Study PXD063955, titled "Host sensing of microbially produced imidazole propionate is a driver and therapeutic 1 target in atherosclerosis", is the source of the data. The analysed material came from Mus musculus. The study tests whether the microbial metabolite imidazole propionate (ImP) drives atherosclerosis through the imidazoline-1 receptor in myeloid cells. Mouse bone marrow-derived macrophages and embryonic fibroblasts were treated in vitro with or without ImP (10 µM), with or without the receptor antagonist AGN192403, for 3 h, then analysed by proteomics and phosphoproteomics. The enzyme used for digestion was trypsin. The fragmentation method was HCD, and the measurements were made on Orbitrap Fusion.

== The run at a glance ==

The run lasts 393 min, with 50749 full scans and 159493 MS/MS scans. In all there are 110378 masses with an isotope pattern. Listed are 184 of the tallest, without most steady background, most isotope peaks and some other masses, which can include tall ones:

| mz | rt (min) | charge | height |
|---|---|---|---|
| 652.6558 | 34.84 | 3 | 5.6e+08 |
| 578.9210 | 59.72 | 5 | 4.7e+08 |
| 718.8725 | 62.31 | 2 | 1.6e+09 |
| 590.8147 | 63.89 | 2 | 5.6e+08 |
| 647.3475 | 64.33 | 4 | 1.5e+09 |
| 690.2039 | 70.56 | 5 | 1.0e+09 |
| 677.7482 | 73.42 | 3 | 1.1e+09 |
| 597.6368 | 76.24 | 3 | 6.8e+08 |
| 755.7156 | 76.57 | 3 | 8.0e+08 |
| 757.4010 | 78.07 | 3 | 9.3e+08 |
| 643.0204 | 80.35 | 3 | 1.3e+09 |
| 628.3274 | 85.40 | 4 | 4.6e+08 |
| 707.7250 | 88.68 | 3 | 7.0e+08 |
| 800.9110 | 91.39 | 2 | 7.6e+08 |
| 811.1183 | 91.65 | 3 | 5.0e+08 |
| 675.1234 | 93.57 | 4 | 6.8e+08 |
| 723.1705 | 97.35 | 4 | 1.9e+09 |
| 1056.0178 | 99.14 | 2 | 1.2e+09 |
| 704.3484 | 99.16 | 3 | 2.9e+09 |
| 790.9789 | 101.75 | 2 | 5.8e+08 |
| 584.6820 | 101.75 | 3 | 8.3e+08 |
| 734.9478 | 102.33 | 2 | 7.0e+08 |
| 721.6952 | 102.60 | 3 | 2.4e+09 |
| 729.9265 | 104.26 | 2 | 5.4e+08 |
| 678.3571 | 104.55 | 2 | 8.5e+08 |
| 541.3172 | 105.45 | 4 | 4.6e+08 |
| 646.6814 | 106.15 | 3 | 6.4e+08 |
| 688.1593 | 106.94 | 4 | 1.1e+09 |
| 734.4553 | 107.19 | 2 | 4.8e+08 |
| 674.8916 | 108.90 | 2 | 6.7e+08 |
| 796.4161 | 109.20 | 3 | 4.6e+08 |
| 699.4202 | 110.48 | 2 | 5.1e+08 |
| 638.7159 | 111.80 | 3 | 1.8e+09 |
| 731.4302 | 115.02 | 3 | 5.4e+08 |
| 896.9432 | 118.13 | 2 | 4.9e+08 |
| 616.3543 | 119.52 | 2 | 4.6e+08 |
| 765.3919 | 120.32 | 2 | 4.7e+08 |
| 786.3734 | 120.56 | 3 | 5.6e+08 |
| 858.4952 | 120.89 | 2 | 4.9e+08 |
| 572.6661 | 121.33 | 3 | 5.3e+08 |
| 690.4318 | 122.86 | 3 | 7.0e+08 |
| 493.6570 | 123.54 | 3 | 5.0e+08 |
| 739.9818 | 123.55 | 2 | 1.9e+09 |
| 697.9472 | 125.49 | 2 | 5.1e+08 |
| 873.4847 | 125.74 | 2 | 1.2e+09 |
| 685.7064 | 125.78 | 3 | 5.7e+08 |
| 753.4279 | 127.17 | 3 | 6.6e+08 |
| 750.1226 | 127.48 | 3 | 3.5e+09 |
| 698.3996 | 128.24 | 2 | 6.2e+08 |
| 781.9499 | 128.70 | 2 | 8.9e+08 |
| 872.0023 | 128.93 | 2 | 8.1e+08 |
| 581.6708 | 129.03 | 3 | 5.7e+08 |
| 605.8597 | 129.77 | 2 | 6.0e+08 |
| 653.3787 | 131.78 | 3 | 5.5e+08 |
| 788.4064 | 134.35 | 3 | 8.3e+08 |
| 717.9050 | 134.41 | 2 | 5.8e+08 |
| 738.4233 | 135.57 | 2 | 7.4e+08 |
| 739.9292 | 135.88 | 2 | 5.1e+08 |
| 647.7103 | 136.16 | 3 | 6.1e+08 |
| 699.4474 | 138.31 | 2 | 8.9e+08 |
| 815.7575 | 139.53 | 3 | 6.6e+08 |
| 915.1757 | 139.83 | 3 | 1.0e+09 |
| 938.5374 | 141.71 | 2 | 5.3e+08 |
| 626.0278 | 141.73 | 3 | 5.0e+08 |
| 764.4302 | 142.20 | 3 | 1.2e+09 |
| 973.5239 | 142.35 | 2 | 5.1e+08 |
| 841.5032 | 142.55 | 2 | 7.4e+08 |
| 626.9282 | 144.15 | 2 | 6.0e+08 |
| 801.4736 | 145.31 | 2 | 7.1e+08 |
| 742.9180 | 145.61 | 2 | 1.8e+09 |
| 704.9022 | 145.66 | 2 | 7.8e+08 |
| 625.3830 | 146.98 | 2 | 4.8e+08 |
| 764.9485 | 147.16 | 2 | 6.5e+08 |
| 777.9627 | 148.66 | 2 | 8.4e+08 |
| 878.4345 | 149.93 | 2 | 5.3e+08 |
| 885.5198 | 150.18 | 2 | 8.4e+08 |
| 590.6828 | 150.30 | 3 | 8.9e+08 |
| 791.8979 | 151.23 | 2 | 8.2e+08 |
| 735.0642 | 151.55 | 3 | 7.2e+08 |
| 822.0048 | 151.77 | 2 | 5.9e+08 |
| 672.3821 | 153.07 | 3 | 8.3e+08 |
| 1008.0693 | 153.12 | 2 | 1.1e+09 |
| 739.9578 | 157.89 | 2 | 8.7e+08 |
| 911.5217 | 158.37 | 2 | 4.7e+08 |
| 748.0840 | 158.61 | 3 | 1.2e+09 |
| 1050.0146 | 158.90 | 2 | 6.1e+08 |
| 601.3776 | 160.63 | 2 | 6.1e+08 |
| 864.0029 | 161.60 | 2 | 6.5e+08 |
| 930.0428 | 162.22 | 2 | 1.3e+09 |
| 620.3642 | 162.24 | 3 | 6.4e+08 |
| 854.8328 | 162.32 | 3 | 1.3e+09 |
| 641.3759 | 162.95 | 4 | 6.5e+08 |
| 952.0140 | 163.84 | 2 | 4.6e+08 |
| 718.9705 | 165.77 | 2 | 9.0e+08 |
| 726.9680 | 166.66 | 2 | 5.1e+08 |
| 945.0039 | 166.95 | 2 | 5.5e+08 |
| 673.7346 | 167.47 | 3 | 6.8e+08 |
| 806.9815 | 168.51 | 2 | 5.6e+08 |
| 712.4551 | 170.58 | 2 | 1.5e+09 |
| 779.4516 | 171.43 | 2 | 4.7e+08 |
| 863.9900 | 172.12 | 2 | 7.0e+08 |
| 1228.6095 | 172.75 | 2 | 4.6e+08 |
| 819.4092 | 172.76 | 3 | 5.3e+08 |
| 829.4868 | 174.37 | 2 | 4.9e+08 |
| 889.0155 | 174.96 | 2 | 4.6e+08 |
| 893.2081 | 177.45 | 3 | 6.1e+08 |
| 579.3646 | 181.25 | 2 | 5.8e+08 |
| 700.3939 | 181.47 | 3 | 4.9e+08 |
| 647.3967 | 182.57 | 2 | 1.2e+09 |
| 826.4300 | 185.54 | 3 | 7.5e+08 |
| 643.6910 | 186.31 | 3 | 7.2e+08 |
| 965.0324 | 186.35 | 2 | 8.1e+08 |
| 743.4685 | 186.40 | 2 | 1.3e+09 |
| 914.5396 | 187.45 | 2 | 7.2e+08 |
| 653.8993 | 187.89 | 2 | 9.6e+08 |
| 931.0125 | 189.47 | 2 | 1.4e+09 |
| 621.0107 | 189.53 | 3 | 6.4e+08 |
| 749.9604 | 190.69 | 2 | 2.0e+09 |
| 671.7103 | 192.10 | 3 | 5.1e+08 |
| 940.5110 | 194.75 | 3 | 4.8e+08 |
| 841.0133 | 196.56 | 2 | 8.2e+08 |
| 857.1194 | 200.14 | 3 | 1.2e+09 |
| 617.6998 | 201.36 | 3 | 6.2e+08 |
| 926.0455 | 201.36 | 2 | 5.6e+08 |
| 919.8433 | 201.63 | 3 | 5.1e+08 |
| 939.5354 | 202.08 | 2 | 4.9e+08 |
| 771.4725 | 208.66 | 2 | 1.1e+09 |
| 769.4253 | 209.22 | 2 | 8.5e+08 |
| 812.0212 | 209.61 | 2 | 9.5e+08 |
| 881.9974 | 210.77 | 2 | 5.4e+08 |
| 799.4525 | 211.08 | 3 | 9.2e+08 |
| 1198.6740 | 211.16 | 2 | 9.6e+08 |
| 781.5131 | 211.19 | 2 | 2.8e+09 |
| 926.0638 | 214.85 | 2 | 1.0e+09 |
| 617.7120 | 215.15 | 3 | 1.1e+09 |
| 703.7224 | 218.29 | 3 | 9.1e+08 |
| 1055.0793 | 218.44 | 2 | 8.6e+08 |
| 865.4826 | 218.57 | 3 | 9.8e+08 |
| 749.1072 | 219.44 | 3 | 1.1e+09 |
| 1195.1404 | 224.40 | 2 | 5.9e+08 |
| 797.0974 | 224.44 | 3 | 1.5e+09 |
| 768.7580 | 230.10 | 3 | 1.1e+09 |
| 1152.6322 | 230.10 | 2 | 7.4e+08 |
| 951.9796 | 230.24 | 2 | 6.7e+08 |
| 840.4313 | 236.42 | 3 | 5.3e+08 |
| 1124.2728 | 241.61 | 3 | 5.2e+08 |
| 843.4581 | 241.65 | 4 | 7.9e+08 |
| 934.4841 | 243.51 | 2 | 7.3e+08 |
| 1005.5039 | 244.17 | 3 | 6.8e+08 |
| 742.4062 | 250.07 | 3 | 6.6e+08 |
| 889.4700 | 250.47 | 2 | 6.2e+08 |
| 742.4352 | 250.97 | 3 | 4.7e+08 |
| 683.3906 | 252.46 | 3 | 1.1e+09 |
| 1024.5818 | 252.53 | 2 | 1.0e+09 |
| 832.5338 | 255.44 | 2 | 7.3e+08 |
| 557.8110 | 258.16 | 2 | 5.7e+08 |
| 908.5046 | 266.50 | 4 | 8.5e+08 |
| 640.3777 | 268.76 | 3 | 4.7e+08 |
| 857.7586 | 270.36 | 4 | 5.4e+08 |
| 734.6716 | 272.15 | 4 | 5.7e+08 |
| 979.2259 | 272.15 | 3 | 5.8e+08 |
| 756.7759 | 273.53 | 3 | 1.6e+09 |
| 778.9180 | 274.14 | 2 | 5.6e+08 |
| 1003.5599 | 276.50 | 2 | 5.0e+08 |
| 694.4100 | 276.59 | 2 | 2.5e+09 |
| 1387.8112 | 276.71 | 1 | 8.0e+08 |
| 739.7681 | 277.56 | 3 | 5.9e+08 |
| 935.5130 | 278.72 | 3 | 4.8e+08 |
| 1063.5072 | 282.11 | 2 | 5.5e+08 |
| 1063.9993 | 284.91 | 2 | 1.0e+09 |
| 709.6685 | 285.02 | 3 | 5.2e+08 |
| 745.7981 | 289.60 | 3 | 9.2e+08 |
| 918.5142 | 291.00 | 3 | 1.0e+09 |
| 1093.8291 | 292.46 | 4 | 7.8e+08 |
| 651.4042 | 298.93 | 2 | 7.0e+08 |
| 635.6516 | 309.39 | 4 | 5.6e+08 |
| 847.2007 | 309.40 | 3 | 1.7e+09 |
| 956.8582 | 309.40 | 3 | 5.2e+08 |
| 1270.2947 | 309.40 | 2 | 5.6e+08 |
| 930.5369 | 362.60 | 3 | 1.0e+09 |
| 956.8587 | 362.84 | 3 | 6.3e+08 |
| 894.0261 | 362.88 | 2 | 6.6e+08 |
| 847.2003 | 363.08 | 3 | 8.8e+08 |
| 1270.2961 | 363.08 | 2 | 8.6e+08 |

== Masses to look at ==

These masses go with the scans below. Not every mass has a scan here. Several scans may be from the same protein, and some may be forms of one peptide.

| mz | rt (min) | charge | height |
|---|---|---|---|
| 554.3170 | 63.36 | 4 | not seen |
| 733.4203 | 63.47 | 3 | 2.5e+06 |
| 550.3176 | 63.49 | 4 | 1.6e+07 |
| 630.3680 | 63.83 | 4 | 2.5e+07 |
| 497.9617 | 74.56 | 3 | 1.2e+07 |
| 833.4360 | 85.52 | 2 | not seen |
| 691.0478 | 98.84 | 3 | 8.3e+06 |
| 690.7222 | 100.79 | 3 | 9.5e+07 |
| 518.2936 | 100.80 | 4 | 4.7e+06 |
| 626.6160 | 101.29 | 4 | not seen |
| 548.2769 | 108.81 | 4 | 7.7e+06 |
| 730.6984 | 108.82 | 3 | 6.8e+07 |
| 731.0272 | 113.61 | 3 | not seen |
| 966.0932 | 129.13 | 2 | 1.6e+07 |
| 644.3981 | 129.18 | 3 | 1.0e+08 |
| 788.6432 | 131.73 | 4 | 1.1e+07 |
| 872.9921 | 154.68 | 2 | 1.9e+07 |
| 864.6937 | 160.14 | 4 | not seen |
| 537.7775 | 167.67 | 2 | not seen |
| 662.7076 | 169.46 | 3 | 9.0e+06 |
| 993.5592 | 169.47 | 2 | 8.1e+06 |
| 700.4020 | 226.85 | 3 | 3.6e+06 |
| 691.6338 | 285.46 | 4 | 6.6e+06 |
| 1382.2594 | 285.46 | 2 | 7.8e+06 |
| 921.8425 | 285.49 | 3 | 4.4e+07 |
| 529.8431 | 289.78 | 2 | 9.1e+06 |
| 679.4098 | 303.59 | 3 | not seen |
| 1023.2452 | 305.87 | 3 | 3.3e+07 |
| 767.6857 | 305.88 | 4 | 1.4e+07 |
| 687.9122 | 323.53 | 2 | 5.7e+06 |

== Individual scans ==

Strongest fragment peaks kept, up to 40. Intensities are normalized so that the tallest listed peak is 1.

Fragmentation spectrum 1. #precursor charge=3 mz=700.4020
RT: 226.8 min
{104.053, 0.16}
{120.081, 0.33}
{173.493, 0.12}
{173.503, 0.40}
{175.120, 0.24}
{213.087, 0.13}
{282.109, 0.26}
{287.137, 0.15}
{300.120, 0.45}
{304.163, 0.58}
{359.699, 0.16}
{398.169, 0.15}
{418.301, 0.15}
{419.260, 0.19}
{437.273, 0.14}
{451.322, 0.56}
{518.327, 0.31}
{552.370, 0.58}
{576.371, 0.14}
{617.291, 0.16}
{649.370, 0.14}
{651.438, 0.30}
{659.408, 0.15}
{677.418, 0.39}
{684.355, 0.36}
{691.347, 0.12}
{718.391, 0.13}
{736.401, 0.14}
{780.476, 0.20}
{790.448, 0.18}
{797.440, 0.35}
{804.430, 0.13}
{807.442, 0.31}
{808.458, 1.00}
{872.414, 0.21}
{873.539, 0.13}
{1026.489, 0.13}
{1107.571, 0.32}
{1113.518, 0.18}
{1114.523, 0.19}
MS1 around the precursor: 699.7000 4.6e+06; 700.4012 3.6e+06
Putative IDs:
1) (tmtpro)-LSATMPSDVLEVTK(tmtpro) (very high, 99%)
From: Eukaryotic initiation factor 4A-I (Eif4a1, P60843)
What each peak is: {"Imm-M": 104.05, "internal PSD-H2O": 282.11, "internal PSD": 300.12, "b1": 418.30, "y1": 451.32, "y2": 552.37, "b3": 576.37, "y3": 651.44, "b4-H2O": 659.41, "b4": 677.42, "y4": 780.48, "b5-H2O": 790.45, "b5": 808.46, "b8": 1107.57}

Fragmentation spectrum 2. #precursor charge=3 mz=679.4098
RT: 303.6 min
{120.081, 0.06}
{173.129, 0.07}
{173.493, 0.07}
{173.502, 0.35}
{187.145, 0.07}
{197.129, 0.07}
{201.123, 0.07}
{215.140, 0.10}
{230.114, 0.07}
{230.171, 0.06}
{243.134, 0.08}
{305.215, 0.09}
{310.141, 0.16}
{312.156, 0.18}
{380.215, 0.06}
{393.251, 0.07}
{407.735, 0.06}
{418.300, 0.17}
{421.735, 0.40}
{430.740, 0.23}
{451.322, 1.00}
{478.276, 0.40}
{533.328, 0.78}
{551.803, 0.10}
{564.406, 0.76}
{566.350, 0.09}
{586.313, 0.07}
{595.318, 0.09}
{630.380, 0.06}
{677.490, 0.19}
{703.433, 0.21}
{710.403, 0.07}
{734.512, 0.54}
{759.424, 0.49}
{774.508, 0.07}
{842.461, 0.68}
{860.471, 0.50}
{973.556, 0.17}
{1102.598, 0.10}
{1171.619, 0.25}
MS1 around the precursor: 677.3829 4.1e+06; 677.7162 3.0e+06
Putative IDs:
1) (tmtpro)-LDPETLESLGLIK(tmtpro) (very high, 99%)
From: THO complex subunit 2 (Thoc2, B1AZI6)
What each peak is: {"internal SL-CO": 173.13, "internal TL-CO": 187.15, "internal TL-H2O": 197.13, "internal SL": 201.12, "internal TL": 215.14, "internal LE": 243.13, "intact tag": 305.22, "b1": 418.30, "y1": 451.32, "b2": 533.33, "y2": 564.41, "b3": 630.38, "y3": 677.49, "y4": 734.51, "b4": 759.42, "b5-H2O": 842.46, "b5": 860.47, "b6": 973.56, "b7": 1102.60, "b8-H2O": 1171.62}

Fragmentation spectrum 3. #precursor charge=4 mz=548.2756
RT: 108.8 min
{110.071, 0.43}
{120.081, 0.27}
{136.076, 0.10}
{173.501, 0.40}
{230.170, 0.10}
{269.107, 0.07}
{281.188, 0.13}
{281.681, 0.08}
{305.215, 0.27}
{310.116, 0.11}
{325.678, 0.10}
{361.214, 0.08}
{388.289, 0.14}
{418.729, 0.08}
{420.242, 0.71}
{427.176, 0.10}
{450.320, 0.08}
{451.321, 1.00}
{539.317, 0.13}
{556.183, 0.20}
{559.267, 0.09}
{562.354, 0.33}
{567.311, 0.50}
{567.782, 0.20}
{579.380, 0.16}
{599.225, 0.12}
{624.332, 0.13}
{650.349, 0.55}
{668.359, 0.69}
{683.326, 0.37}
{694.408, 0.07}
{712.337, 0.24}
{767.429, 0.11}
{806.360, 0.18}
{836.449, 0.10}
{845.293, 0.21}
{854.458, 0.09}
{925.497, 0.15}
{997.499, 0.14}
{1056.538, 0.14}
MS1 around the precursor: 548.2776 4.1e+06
Putative IDs:
1) (tmtpro)-DFTVSAMHGDMDQK(tmtpro) (very high, 99%)
From: Eukaryotic initiation factor 4A-I (Eif4a1, P60843)
What each peak is: {"Imm-H": 110.07, "Imm-F": 120.08, "internal MH": 269.11, "y2-NH3++": 281.68, "intact tag": 305.22, "internal HGD": 310.12, "b1": 420.24, "internal SAMH": 427.18, "y1": 451.32, "a2": 539.32, "y7-NH3++": 559.27, "y2-NH3": 562.35, "b2": 567.31, "y7++": 567.78, "y2": 579.38, "b3-H2O": 650.35, "b3": 668.36, "b10++": 683.33, "y3": 694.41, "y10++": 712.34, "b4": 767.43, "b12++": 806.36, "b5-H2O": 836.45, "b5": 854.46, "b6": 925.50, "y6": 997.50, "b7": 1056.54}

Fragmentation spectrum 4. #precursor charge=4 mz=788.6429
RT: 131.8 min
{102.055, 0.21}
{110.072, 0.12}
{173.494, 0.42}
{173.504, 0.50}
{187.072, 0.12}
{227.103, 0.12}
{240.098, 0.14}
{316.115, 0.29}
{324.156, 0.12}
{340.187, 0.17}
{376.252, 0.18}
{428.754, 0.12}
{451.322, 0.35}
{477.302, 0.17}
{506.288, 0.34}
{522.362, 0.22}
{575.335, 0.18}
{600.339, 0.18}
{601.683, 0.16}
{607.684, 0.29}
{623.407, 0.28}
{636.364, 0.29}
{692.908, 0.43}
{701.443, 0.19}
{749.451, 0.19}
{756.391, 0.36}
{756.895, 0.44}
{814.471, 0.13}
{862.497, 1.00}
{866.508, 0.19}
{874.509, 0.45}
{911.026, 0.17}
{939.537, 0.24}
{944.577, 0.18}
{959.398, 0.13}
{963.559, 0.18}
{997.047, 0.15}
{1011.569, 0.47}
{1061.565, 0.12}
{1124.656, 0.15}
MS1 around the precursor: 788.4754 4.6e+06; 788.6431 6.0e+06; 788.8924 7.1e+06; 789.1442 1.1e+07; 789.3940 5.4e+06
Putative IDs:
1) IGEEQSAEDAEDGPPELLFIHGGHTAK(tmtpro) (very high, 99%)
From: Histone-binding protein RBBP7 (Rbbp7, Q60973)
What each peak is: {"Imm-E": 102.06, "Imm-H": 110.07, "internal GE": 187.07, "internal PE": 227.10, "internal GEE": 316.12, "internal PPE": 324.16, "internal PEL": 340.19, "y6-H2O++": 428.75, "y1": 451.32, "y7++": 506.29, "y2": 522.36, "y13+++": 575.34, "internal PELLF": 600.34, "y14+++": 607.68, "y3": 623.41, "y9++": 636.36, "y10++": 692.91, "y11++": 749.45, "y13++": 862.50, "y6": 874.51, "y14++": 911.03, "y15++": 939.54, "b9": 959.40, "y16++": 997.05, "y7": 1011.57, "y17++": 1061.57, "y8": 1124.66}

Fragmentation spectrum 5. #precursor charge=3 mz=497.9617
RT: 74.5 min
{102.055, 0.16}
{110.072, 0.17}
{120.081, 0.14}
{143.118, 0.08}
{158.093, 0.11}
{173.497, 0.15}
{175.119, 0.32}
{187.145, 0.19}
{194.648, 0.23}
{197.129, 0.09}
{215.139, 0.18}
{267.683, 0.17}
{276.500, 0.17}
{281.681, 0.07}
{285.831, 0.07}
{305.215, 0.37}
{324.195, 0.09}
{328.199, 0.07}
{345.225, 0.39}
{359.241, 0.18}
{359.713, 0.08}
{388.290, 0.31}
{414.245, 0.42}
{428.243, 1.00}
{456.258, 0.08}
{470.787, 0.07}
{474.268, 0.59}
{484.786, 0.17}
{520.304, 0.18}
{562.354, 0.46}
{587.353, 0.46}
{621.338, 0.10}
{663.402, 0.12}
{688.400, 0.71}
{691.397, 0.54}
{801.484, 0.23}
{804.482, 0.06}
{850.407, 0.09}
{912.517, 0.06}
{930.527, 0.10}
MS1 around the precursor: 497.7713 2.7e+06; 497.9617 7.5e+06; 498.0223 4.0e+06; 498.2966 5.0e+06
Putative IDs:
1) K(tmtpro)EELTLEGIR (high, 95%)
2) (tmtpro)-KEELTLEGIR (very low, 5%)
The doubt is over which residue is modified.
From: Eukaryotic initiation factor 4A-I (Eif4a1, P60843)
What each peak is for the leading candidate: {"Imm-E": 102.06, "y1-NH3": 158.09, "y1": 175.12, "internal LT-CO": 187.15, "internal LT-H2O": 197.13, "internal LT": 215.14, "b2++": 281.68, "intact tag": 305.22, "y3-NH3": 328.20, "y3": 345.23, "y4-H2O": 456.26, "y4": 474.27, "b2": 562.35, "y5": 587.35, "a3": 663.40, "y6": 688.40, "b3": 691.40, "y7": 801.48, "b4": 804.48, "y8-H2O": 912.52, "y8": 930.53}

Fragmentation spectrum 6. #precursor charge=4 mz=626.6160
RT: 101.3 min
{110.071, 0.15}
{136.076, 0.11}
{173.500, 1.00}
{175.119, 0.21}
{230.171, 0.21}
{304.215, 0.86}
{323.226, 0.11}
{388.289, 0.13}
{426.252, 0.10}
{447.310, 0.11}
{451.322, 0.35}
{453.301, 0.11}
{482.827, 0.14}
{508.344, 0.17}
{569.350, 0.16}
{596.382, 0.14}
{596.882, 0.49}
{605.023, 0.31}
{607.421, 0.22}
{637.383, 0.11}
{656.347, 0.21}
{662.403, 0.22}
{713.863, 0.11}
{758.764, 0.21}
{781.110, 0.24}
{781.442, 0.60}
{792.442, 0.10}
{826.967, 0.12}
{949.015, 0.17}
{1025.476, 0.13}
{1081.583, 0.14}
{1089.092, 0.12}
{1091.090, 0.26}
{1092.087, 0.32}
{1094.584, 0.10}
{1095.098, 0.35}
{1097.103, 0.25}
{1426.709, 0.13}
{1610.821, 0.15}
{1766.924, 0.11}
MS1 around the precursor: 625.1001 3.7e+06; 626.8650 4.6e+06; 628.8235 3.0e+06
Putative IDs:
1) (tmtpro)-K(tmtpro)GVAIN(deam)MVTEEDK(tmtpro)R (very high, 99%)
From: Eukaryotic initiation factor 4A-I (Eif4a1, P60843)
What each peak is: {"y1": 175.12, "y2++": 304.22, "y4++": 426.25, "b3++": 447.31, "b4++": 482.83, "b6++": 596.88, "y2": 607.42, "y8++": 656.35, "b7++": 662.40, "y9++": 713.86, "b12++": 949.02, "y6": 1081.58, "y9": 1426.71, "y11": 1610.82, "y13": 1766.92}

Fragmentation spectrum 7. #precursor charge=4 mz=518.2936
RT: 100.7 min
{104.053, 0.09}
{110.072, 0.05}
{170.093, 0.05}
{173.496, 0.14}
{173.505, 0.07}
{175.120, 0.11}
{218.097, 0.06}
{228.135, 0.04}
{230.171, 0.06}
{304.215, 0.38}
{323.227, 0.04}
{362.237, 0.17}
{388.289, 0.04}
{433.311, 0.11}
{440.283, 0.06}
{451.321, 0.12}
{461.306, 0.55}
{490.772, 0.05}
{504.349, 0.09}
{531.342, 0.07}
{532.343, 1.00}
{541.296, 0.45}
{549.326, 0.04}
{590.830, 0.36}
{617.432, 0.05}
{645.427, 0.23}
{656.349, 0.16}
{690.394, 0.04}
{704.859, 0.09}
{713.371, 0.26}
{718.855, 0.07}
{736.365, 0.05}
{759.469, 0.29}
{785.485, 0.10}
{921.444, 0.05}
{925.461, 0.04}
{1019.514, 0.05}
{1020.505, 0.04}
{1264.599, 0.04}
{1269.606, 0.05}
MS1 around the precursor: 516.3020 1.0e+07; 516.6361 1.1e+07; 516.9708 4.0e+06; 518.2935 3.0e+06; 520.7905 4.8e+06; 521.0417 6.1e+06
Compared with scan 6, this peptide measures about 433.29 Da lighter. The peaks in common include scan 6's y1, y2++ and y8++.
Putative IDs:
1) (tmtpro)-GVAINMVTEEDK(tmtpro)R (very high, 99%)
From: Eukaryotic initiation factor 4A-I (Eif4a1, P60843)
What each peak is: {"Imm-M": 104.05, "y1": 175.12, "internal IN": 228.14, "y2++": 304.22, "b1": 362.24, "a2": 433.31, "b2": 461.31, "y5++": 490.77, "a3": 504.35, "b3": 532.34, "y6++": 541.30, "y7++": 590.83, "a4": 617.43, "b4": 645.43, "y8++": 656.35, "y9-NH3++": 704.86, "y9++": 713.37, "b5": 759.47}

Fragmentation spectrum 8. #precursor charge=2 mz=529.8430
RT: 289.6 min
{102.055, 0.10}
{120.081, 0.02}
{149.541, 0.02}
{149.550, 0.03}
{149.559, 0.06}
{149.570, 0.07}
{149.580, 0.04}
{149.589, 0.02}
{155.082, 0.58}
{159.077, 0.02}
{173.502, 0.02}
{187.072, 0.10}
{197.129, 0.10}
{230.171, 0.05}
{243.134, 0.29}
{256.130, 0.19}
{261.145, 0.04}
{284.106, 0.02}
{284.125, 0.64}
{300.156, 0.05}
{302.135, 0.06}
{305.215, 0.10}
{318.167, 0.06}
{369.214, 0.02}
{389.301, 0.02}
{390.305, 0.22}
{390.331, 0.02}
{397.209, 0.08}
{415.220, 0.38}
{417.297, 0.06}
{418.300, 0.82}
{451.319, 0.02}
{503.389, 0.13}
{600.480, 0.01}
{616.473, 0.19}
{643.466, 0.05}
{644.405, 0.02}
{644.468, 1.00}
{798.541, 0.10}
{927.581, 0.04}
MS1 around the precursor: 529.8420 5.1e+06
Putative IDs: unassigned

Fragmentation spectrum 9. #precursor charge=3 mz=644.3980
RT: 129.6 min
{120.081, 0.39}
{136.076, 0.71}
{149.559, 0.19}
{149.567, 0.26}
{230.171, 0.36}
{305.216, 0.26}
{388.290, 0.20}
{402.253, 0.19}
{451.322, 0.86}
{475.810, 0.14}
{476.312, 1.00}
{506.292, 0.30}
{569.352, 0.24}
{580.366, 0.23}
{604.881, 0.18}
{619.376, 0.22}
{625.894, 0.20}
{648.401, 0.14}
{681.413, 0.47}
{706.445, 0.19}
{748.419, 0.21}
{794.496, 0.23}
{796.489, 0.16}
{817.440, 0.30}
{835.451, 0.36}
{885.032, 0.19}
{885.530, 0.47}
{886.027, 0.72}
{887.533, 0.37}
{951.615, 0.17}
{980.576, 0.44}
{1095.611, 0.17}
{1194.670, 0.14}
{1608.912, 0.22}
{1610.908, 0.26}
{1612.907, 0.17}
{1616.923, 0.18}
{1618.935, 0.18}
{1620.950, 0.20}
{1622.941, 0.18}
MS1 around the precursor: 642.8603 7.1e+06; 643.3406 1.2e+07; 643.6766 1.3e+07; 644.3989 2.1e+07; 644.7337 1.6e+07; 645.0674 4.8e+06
Putative IDs:
1) (tmtpro)-K(tmtpro)VDWLTEK(tmtpro) (very high, 99%)
From: Eukaryotic initiation factor 4A-I (Eif4a1, P60843) (or a close relative)
What each peak is: {"intact tag": 305.22, "y1": 451.32, "b3++": 476.31, "b4++": 569.35, "y2": 580.37, "b5++": 625.89, "y3": 681.41, "y4": 794.50, "b3": 951.62, "y5": 980.58, "y6": 1095.61, "y7": 1194.67}

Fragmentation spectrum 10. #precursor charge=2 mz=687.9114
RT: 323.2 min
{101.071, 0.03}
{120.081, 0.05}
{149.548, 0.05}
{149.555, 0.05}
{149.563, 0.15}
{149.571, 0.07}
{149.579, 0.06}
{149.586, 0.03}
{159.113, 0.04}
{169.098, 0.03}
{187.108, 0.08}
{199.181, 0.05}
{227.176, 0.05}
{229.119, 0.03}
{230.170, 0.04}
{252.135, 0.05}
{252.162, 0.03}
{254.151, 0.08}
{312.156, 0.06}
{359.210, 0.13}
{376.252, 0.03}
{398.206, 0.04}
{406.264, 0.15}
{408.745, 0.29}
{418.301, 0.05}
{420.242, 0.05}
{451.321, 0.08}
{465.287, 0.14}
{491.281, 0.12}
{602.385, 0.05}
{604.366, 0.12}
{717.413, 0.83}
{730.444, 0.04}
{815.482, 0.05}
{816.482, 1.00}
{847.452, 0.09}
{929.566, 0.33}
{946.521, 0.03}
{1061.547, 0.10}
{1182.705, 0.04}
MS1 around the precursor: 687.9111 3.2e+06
Putative IDs:
1) (tmtpro)-TPVDVILASVG (very high, 99%)
From: Coatomer subunit gamma-2 (Copg2, Q9QXK3)
What each peak is: {"internal SV-CO": 159.11, "internal SV-H2O": 169.10, "internal SV": 187.11, "internal IL-CO": 199.18, "internal IL": 227.18, "internal PVD": 312.16, "b1": 406.26, "b3": 602.39, "b4": 717.41, "b5": 816.48, "b6": 929.57, "b9-H2O": 1182.71}

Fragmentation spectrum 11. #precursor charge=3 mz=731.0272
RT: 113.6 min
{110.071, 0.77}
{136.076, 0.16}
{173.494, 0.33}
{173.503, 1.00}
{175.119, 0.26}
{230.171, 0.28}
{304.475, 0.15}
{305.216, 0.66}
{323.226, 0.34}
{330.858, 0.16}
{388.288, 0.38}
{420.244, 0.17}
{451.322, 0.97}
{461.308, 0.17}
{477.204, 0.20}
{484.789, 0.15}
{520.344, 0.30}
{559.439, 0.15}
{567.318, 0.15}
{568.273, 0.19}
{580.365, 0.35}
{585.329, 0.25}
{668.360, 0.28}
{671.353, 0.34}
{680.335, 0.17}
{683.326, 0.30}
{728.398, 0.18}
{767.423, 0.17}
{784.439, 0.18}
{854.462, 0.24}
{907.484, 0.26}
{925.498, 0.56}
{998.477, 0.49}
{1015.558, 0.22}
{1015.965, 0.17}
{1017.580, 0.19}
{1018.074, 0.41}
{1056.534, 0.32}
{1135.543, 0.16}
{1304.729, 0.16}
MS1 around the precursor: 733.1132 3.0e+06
Against scan 3, the neutral mass is about 0.99 Da heavier. The peaks in common include scan 3's b2, b3, b4, b5, b6, b7, b10++ and y1. Shifted by that mass, divided by the ion's charge: scan 3's y2 to 580.37, y6 to 998.48, y7++ to 568.27.
Putative IDs:
1) (tmtpro)-DFTVSAMHGDMDQ(deam)K(tmtpro) (very high, 99%)
From: Eukaryotic initiation factor 4A-I (Eif4a1, P60843)
What each peak is: {"Imm-H": 110.07, "intact tag": 305.22, "b1": 420.24, "y1": 451.32, "b2": 567.32, "y7++": 568.27, "y2": 580.37, "b3": 668.36, "b10++": 683.33, "b4": 767.42, "b5": 854.46, "b6-H2O": 907.48, "b6": 925.50, "y6": 998.48, "b7": 1056.53, "y7": 1135.54}

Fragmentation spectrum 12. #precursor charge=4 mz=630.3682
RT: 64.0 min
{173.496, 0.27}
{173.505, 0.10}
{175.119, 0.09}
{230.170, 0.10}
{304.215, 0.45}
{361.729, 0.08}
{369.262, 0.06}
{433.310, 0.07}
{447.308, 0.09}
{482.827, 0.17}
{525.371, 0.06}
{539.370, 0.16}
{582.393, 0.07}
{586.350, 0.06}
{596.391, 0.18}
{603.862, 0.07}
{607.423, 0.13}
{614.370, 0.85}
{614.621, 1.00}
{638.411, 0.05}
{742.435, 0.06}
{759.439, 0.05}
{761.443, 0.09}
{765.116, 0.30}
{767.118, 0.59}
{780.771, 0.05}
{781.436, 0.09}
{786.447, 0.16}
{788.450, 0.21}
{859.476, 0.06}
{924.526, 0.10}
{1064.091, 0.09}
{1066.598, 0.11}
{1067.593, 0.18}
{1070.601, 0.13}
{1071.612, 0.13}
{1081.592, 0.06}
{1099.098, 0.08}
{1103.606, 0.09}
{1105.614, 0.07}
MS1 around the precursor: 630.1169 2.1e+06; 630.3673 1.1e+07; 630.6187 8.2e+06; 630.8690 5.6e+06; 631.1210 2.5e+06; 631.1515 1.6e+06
Against scan 6, the neutral mass is about 15.01 Da heavier. Shared peaks include scan 6's b3++, b4++, y1, y2, y2++ and y6.
Putative IDs:
1) (tmtpro)-K(tmtpro)GVAINM(ox)VTEEDK(tmtpro)R (very high, 99%)
From: Eukaryotic initiation factor 4A-I (Eif4a1, P60843)
What each peak is: {"y1": 175.12, "y2++": 304.22, "y3++": 361.73, "b1++": 369.26, "b3++": 447.31, "b4++": 482.83, "b5++": 539.37, "b6++": 596.39, "y2": 607.42, "precursor-CH4SO++++": 614.37, "precursor-CH4SO++++ iso1": 614.62, "y6": 1081.59}

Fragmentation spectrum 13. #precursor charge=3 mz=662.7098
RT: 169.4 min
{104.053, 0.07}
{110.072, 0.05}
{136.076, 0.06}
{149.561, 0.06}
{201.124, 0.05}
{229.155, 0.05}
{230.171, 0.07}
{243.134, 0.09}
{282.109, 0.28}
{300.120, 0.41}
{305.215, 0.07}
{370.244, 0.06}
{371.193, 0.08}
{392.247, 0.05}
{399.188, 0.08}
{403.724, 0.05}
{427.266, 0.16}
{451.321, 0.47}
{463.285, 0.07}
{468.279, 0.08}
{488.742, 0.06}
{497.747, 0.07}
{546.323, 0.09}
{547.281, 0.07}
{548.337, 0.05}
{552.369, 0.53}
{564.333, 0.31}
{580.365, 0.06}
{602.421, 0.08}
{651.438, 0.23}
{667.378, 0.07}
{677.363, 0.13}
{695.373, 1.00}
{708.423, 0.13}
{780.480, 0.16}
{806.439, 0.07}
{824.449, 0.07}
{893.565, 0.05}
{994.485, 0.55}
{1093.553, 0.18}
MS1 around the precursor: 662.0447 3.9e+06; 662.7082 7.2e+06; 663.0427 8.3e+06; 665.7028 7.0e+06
Relative to scan 1, this peptide measures about 113.08 Da lighter. The peaks in common include scan 1's y1, y2, y3 and y4. Shifted by that mass: that scan's b3 to 463.29 (b2 here), b4 to 564.33 (b3 here), b5 to 695.37 (b4 here), b8 to 994.49 (b7 here).
Putative IDs:
1) (tmtpro)-SATMPSDVLEVTK(tmtpro) (very high, 99%)
From: Eukaryotic initiation factor 4A-I (Eif4a1, P60843)
What each peak is: {"Imm-M": 104.05, "internal VT": 201.12, "internal LE": 243.13, "internal PSD-H2O": 282.11, "internal PSD": 300.12, "intact tag": 305.22, "b1": 392.25, "internal PSDV": 399.19, "y1": 451.32, "b2": 463.29, "b3-H2O": 546.32, "y2": 552.37, "b3": 564.33, "y3": 651.44, "a4": 667.38, "b4-H2O": 677.36, "b4": 695.37, "y4": 780.48, "y5": 893.57, "b7": 994.49, "b8": 1093.55}

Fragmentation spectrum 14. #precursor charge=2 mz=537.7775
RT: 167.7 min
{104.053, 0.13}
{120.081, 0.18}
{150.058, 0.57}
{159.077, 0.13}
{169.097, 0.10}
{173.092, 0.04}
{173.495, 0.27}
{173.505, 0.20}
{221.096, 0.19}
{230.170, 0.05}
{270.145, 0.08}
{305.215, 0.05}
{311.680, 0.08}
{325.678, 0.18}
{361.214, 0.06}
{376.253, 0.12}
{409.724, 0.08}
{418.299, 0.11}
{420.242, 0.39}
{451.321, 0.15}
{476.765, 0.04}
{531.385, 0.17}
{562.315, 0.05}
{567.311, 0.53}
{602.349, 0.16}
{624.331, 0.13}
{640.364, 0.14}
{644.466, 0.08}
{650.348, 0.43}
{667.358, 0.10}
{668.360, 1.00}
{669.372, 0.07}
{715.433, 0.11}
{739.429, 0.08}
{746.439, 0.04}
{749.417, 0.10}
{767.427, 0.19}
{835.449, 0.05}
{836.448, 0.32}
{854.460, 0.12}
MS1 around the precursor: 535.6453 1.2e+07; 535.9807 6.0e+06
Compared with scan 3, this peptide measures about 1115.53 Da lighter. Recurring here: scan 3's b1, b2, b3, b4 and b5.
Putative IDs:
1) (tmtpro)-DFTVSAM (very high, 99%)
From: Eukaryotic initiation factor 4A-I (Eif4a1, P60843)
What each peak is: {"Imm-M": 104.05, "Imm-F": 120.08, "y1": 150.06, "internal SA": 159.08, "y2": 221.10, "intact tag": 305.22, "b1": 420.24, "b2": 567.31, "a3": 640.36, "b3-H2O": 650.35, "b3": 668.36, "a4": 739.43, "b4-H2O": 749.42, "b4": 767.43, "b5-H2O": 836.45, "b5": 854.46}

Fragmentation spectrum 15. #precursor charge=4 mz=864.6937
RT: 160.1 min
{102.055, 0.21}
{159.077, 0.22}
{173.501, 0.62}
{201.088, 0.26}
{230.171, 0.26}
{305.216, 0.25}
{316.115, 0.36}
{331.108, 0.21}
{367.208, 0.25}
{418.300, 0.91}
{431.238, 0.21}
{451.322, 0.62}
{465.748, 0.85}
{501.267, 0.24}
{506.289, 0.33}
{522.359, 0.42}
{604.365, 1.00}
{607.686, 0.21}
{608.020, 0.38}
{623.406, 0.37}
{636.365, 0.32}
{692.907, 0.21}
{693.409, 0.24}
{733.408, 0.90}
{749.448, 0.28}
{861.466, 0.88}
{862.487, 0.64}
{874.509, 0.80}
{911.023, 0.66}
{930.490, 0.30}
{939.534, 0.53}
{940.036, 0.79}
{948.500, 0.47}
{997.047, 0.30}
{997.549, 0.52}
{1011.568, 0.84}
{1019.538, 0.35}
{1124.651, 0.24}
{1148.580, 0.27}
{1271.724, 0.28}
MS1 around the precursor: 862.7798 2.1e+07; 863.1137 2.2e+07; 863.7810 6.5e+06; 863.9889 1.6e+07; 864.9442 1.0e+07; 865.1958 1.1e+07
Compared with scan 4, the neutral mass is about 304.20 Da heavier. Shared peaks include that scan's y8, y9++, y10++, y11++, y14++, y14+++, y15++ and y16++.
Putative IDs:
1) (tmtpro)-IGEEQSAEDAEDGPPELLFIHGGHTAK(tmtpro) (very high, 99%)
From: Histone-binding protein RBBP7 (Rbbp7, Q60973)
What each peak is: {"Imm-E": 102.06, "internal SA": 159.08, "internal AE": 201.09, "intact tag": 305.22, "internal GEE": 316.12, "b1": 418.30, "y1": 451.32, "y7++": 506.29, "y2": 522.36, "b3": 604.37, "y14+++": 607.69, "y14+++ iso1": 608.02, "y3": 623.41, "y9++": 636.37, "y10++": 692.91, "y10++ iso1": 693.41, "b4": 733.41, "y11++": 749.45, "b5": 861.47, "y6": 874.51, "y14++": 911.02, "b6-H2O": 930.49, "y15++": 939.53, "y15++ iso1": 940.04, "b6": 948.50, "y16++": 997.05, "y16++ iso1": 997.55, "y7": 1011.57, "b7": 1019.54, "y8": 1124.65, "b8": 1148.58, "y9": 1271.72}

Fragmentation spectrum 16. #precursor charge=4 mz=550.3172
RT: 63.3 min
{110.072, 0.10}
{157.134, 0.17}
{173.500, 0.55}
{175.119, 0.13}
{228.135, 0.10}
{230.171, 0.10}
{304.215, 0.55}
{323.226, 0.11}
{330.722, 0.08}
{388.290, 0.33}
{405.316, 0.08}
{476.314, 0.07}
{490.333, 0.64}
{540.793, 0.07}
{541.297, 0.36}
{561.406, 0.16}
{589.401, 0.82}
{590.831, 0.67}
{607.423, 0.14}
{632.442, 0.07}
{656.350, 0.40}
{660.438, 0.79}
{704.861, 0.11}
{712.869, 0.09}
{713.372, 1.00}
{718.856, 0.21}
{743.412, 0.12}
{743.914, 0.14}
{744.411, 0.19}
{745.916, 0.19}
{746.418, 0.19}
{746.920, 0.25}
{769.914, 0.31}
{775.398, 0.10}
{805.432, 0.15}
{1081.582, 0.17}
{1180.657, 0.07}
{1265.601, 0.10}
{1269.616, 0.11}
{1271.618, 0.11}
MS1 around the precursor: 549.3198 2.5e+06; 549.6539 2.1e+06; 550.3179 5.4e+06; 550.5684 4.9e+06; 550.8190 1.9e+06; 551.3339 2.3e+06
Relative to scan 7, this peptide measures about 128.09 Da heavier. The peaks in common include that scan's y1, y2++, y6++, y7++, y8++ and y9++. Moved by the same mass: that scan's b1 to 490.33 (b2 here), b2 to 589.40 (b3 here), b3 to 660.44 (b4 here).
Putative IDs:
1) K(tmtpro)GVAINMVTEEDK(tmtpro)R (very high, 99%)
From: Eukaryotic initiation factor 4A-I (Eif4a1, P60843)
What each peak is: {"y1": 175.12, "internal IN": 228.14, "y2++": 304.22, "b4++": 330.72, "a1": 405.32, "b2": 490.33, "y6++": 541.30, "a3": 561.41, "b3": 589.40, "y7++": 590.83, "y2": 607.42, "a4": 632.44, "y8++": 656.35, "b4": 660.44, "y9-NH3++": 704.86, "y9++": 713.37, "y10++": 769.91, "y11++": 805.43, "y6": 1081.58, "y7": 1180.66}

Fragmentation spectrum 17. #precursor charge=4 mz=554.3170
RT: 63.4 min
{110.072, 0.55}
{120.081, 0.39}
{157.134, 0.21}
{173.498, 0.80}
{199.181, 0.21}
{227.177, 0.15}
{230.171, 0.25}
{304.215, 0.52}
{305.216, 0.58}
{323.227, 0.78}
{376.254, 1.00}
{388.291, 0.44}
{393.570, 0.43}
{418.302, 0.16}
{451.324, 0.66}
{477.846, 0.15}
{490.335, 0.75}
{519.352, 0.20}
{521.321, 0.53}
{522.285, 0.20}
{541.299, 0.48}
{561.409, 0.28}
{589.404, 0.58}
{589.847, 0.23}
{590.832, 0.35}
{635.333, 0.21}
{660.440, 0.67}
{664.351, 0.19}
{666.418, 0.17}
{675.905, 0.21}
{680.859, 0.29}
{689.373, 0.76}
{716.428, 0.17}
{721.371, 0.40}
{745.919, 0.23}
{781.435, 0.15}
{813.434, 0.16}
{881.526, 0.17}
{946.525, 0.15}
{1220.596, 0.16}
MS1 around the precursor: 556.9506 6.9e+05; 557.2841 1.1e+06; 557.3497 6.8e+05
Against scan 16, the neutral mass is about 16.00 Da heavier. Recurring here: that scan's b2, b3, b4, y2++, y6++ and y7++. Shifted by that mass, divided by the ion's charge: scan 16's y8++ to 664.35, y9++ to 721.37, y11++ to 813.43.
Putative IDs:
1) K(tmtpro)GVAINM(ox)VTEEDK(tmtpro)R (very high, 98%)
From: Eukaryotic initiation factor 4A-I (Eif4a1, P60843)
What each peak is: {"y2++": 304.22, "intact tag": 305.22, "b2": 490.34, "y6++": 541.30, "a3": 561.41, "b3": 589.40, "y7++": 590.83, "b4": 660.44, "y8++": 664.35, "y9-CH4SO++": 689.37, "y9++": 721.37, "y11-CH4SO++": 781.44, "y11++": 813.43}

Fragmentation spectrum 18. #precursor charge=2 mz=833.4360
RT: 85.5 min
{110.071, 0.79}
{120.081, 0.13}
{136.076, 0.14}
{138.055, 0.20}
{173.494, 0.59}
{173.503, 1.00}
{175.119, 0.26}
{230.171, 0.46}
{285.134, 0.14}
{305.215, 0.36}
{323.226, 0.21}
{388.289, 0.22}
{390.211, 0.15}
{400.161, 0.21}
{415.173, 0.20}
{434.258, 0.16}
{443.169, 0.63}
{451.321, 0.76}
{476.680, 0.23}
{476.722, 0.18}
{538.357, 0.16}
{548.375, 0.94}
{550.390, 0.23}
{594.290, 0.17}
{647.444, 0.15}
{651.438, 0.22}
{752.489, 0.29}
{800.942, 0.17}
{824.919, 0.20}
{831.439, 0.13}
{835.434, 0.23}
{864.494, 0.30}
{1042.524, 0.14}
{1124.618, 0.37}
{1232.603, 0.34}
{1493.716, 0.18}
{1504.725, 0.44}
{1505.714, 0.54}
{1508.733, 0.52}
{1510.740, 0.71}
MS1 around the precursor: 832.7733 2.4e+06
Putative IDs:
1) (tmtpro)-EC(cam)IQQLAENTR (high, 90%)
From: Serine palmitoyltransferase 2 (Sptlc2, P97363)
What each peak is: {"y1": 175.12, "intact tag": 305.22, "y3": 390.21, "b1": 434.26, "b2": 594.29, "precursor-NH3++": 824.92, "y7": 831.44, "b4": 835.43, "y10": 1232.60}

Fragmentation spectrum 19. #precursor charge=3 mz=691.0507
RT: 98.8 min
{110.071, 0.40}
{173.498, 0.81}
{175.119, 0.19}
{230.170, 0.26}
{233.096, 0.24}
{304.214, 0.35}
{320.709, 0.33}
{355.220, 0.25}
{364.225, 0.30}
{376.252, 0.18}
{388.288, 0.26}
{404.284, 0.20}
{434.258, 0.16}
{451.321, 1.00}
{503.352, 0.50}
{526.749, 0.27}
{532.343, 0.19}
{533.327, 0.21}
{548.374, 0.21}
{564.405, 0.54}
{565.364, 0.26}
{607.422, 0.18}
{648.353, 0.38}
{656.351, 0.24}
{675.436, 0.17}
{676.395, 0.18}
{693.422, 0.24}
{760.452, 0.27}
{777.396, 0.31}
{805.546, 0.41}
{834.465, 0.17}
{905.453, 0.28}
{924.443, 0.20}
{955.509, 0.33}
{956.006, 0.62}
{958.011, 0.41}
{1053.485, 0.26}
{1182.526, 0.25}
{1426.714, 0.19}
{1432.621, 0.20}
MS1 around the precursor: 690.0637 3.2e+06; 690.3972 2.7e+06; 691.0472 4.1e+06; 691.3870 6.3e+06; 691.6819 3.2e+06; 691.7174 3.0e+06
Putative IDs:
1) (tmtpro)-GVAIN(deam)MVTEEDK(tmtpro)R (low, 45%)
2) other (low, 55%)
From: Eukaryotic initiation factor 4A-I (Eif4a1, P60843), if the peptide is right
What each peak is: {"y1": 175.12, "y2++": 304.21, "b3": 532.34, "y2": 607.42, "y8++": 656.35, "b5": 760.45, "y4-NH3": 834.47, "y9": 1426.71}

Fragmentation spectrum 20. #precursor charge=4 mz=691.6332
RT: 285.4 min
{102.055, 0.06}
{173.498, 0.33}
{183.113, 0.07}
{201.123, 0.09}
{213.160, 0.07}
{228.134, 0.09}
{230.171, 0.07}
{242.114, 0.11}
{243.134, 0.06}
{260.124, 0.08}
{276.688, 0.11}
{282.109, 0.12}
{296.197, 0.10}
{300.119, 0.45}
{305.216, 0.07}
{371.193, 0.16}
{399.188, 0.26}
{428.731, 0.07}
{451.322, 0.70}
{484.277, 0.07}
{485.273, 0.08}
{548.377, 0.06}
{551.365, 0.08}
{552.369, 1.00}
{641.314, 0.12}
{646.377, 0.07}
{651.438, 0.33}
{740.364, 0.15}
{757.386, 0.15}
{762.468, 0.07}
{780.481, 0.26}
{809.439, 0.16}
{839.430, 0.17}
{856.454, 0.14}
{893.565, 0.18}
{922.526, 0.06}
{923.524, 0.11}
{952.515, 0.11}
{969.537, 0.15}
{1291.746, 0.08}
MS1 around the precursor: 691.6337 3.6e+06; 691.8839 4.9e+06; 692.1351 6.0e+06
Against scan 1, the neutral mass is about 664.32 Da heavier. Shared peaks include scan 1's y1, y2, y3 and y4.
Putative IDs:
1) LNSNTQVVLLSATMPSDVLEVTK(tmtpro) (high, 90%)
From: Eukaryotic initiation factor 4A-I (Eif4a1, P60843)
What each peak is: {"Imm-E": 102.06, "internal LS-H2O": 183.11, "internal LS": 201.12, "internal VL": 213.16, "b2": 228.13, "internal SAT-H2O": 242.11, "internal LE": 243.13, "internal SAT": 260.12, "y2++": 276.69, "internal PSD-H2O": 282.11, "internal PSD": 300.12, "intact tag": 305.22, "internal PSDV": 399.19, "y1": 451.32, "y2": 552.37, "internal PSDVLE": 641.31, "y9++": 646.38, "y3": 651.44, "b7-NH3": 740.36, "b7": 757.39, "y4-H2O": 762.47, "y4": 780.48, "b8-NH3": 839.43, "b8": 856.45, "y5": 893.57, "b9-NH3": 952.52, "b9": 969.54, "y9": 1291.75}

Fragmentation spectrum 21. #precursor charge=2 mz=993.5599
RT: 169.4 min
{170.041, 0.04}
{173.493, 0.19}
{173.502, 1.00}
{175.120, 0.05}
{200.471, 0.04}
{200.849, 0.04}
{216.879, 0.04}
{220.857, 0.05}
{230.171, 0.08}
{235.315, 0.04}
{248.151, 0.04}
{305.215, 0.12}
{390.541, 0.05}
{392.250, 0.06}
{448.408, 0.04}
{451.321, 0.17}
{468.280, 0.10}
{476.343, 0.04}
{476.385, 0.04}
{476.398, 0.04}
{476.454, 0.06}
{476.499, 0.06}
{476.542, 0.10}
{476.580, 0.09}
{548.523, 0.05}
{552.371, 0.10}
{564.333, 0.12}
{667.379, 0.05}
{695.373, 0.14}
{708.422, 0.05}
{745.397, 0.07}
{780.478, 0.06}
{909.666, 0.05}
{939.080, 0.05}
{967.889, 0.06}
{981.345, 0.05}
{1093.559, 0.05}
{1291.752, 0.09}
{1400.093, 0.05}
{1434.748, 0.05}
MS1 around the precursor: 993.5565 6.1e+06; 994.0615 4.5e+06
The same neutral mass as scan 13, in a different charge state and at about the same time. Recurring here: that scan's b1, b3, b4, b8, y1, y2 and y4.
Putative IDs:
1) (tmtpro)-SATMPSDVLEVTK(tmtpro) (very high, 99%)
From: Eukaryotic initiation factor 4A-I (Eif4a1, P60843)
What each peak is: {"intact tag": 305.22, "b1": 392.25, "y1": 451.32, "y2": 552.37, "b3": 564.33, "a4": 667.38, "b4": 695.37, "y4": 780.48, "b8": 1093.56, "y9": 1291.75, "b11": 1434.75}

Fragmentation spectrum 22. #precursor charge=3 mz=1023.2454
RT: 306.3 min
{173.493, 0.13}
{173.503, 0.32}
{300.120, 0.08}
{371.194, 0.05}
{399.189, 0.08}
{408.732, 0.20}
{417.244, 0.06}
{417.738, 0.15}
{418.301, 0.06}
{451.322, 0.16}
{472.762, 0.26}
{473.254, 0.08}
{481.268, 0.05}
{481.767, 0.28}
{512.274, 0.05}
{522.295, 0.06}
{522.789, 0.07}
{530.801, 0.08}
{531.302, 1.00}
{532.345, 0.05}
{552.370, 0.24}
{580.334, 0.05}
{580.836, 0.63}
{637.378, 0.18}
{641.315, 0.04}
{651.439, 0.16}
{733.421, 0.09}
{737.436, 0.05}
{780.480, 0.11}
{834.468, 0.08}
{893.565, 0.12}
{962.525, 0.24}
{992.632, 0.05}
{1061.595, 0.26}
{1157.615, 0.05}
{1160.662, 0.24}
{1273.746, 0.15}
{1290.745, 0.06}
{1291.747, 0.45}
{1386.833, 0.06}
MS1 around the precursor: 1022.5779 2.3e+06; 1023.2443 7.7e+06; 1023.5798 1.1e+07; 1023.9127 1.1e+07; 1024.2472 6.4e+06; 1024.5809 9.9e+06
Compared with scan 20, the neutral mass is about 304.21 Da heavier. Shared peaks include that scan's y1, y2, y3, y4, y5 and y9. Moved by the same mass: that scan's b2 to 532.35, b7 to 1061.60, b8 to 1160.66, b9 to 1273.75.
Putative IDs:
1) (tmtpro)-LNSNTQVVLLSATMPSDVLEVTK(tmtpro) (very high, 99%)
From: Eukaryotic initiation factor 4A-I (Eif4a1, P60843)
What each peak is: {"internal PSD": 300.12, "internal PSDV": 399.19, "b1": 418.30, "y1": 451.32, "internal PSDVL": 512.27, "b2": 532.35, "y2": 552.37, "y9-H2O++": 637.38, "internal PSDVLE": 641.32, "y3": 651.44, "b4": 733.42, "y4": 780.48, "b5": 834.47, "y5": 893.57, "b6": 962.53, "y6": 992.63, "b7": 1061.60, "b8": 1160.66, "b9": 1273.75, "y9": 1291.75, "b10": 1386.83}

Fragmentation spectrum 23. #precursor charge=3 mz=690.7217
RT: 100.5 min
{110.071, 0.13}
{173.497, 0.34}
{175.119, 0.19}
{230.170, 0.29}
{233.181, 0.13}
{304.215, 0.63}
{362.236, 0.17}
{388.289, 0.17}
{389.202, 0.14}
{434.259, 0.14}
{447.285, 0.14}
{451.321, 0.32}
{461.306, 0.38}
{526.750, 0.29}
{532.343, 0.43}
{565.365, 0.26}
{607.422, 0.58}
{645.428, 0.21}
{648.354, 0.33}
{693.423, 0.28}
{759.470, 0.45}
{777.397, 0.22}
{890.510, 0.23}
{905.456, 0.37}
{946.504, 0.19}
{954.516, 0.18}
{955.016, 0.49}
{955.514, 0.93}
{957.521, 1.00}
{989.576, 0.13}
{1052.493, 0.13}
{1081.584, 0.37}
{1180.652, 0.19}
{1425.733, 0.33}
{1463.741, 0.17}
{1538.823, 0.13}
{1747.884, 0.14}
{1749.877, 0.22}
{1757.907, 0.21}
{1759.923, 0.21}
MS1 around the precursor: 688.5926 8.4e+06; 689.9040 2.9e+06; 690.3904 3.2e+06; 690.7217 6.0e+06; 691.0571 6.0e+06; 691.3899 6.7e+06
The same neutral mass as scan 7, in a different charge state and at about the same time. Shared peaks include that scan's b1, b2, b3, b4, b5, y1 and y2++.
Putative IDs:
1) (tmtpro)-GVAINMVTEEDK(tmtpro)R (very high, 99%)
From: Eukaryotic initiation factor 4A-I (Eif4a1, P60843)
What each peak is: {"y1": 175.12, "y2++": 304.22, "b1": 362.24, "b2": 461.31, "b3": 532.34, "y2": 607.42, "b4": 645.43, "b5": 759.47, "b6": 890.51, "b7": 989.58, "y6": 1081.58, "y7": 1180.65, "y9": 1425.73, "b11": 1463.74, "y10": 1538.82}
Probable second peptide in the scan: (tmtpro)-EVDEQM(ox)LNVQNK(tmtpro) (3+), giving y1 451.32, y2 565.37, b3 648.35, y3 693.42, b4 777.40, b5 905.46, b6 1052.49

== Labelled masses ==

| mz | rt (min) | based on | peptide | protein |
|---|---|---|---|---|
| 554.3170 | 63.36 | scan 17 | K(tmtpro)GVAINM(ox)VTEEDK(tmtpro)R | Eif4a1 |
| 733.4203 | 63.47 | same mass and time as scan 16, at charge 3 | K(tmtpro)GVAINMVTEEDK(tmtpro)R | Eif4a1 |
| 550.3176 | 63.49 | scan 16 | K(tmtpro)GVAINMVTEEDK(tmtpro)R | Eif4a1 |
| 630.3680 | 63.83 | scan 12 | (tmtpro)-K(tmtpro)GVAINM(ox)VTEEDK(tmtpro)R | Eif4a1 |
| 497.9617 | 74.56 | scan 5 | K(tmtpro)EELTLEGIR (site uncertain) | Eif4a1 |
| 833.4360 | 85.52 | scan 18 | (tmtpro)-EC(cam)IQQLAENTR | Sptlc2 |
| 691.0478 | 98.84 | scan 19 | (tmtpro)-GVAIN(deam)MVTEEDK(tmtpro)R (only a guess) | Eif4a1, if the peptide is right |
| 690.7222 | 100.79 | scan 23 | (tmtpro)-GVAINMVTEEDK(tmtpro)R | Eif4a1 |
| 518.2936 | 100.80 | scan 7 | (tmtpro)-GVAINMVTEEDK(tmtpro)R | Eif4a1 |
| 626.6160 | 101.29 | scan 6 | (tmtpro)-K(tmtpro)GVAIN(deam)MVTEEDK(tmtpro)R | Eif4a1 |
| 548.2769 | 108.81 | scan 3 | (tmtpro)-DFTVSAMHGDMDQK(tmtpro) | Eif4a1 |
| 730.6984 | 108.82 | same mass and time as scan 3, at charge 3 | (tmtpro)-DFTVSAMHGDMDQK(tmtpro) | Eif4a1 |
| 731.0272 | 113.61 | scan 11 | (tmtpro)-DFTVSAMHGDMDQ(deam)K(tmtpro) | Eif4a1 |
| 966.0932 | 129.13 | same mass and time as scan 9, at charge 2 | (tmtpro)-K(tmtpro)VDWLTEK(tmtpro) | Eif4a1 (or a close relative) |
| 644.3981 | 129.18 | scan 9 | (tmtpro)-K(tmtpro)VDWLTEK(tmtpro) | Eif4a1 (or a close relative) |
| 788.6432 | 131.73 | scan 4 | IGEEQSAEDAEDGPPELLFIHGGHTAK(tmtpro) | Rbbp7 |
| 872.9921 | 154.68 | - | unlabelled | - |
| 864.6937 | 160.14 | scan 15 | (tmtpro)-IGEEQSAEDAEDGPPELLFIHGGHTAK(tmtpro) | Rbbp7 |
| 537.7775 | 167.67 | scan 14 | (tmtpro)-DFTVSAM | Eif4a1 |
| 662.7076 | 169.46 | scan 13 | (tmtpro)-SATMPSDVLEVTK(tmtpro) | Eif4a1 |
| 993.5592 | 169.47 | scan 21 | (tmtpro)-SATMPSDVLEVTK(tmtpro) | Eif4a1 |
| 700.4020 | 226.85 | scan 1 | (tmtpro)-LSATMPSDVLEVTK(tmtpro) | Eif4a1 |
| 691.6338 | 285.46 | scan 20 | LNSNTQVVLLSATMPSDVLEVTK(tmtpro) | Eif4a1 |
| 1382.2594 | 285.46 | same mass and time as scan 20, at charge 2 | LNSNTQVVLLSATMPSDVLEVTK(tmtpro) | Eif4a1 |
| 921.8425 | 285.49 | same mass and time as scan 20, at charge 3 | LNSNTQVVLLSATMPSDVLEVTK(tmtpro) | Eif4a1 |
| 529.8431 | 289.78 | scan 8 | unlabelled | - |
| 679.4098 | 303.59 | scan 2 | (tmtpro)-LDPETLESLGLIK(tmtpro) | Thoc2 |
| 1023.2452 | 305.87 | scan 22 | (tmtpro)-LNSNTQVVLLSATMPSDVLEVTK(tmtpro) | Eif4a1 |
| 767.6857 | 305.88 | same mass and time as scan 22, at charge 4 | (tmtpro)-LNSNTQVVLLSATMPSDVLEVTK(tmtpro) | Eif4a1 |
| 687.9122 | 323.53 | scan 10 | (tmtpro)-TPVDVILASVG | Copg2 |

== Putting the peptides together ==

- Scans 1, 3, 5, 6, 7, 9, 11, 12, 13, 14, 16, 17, 20, 21, 22 and 23: 9 peptides of Eukaryotic initiation factor 4A-I (Eif4a1, P60843). These scans cover residues 203-225, 238-247, 284-291, 296-309 and 369-382 of its 406 residues. 1 of the peptides could also come from a close relative. Scan 19 may belong here too.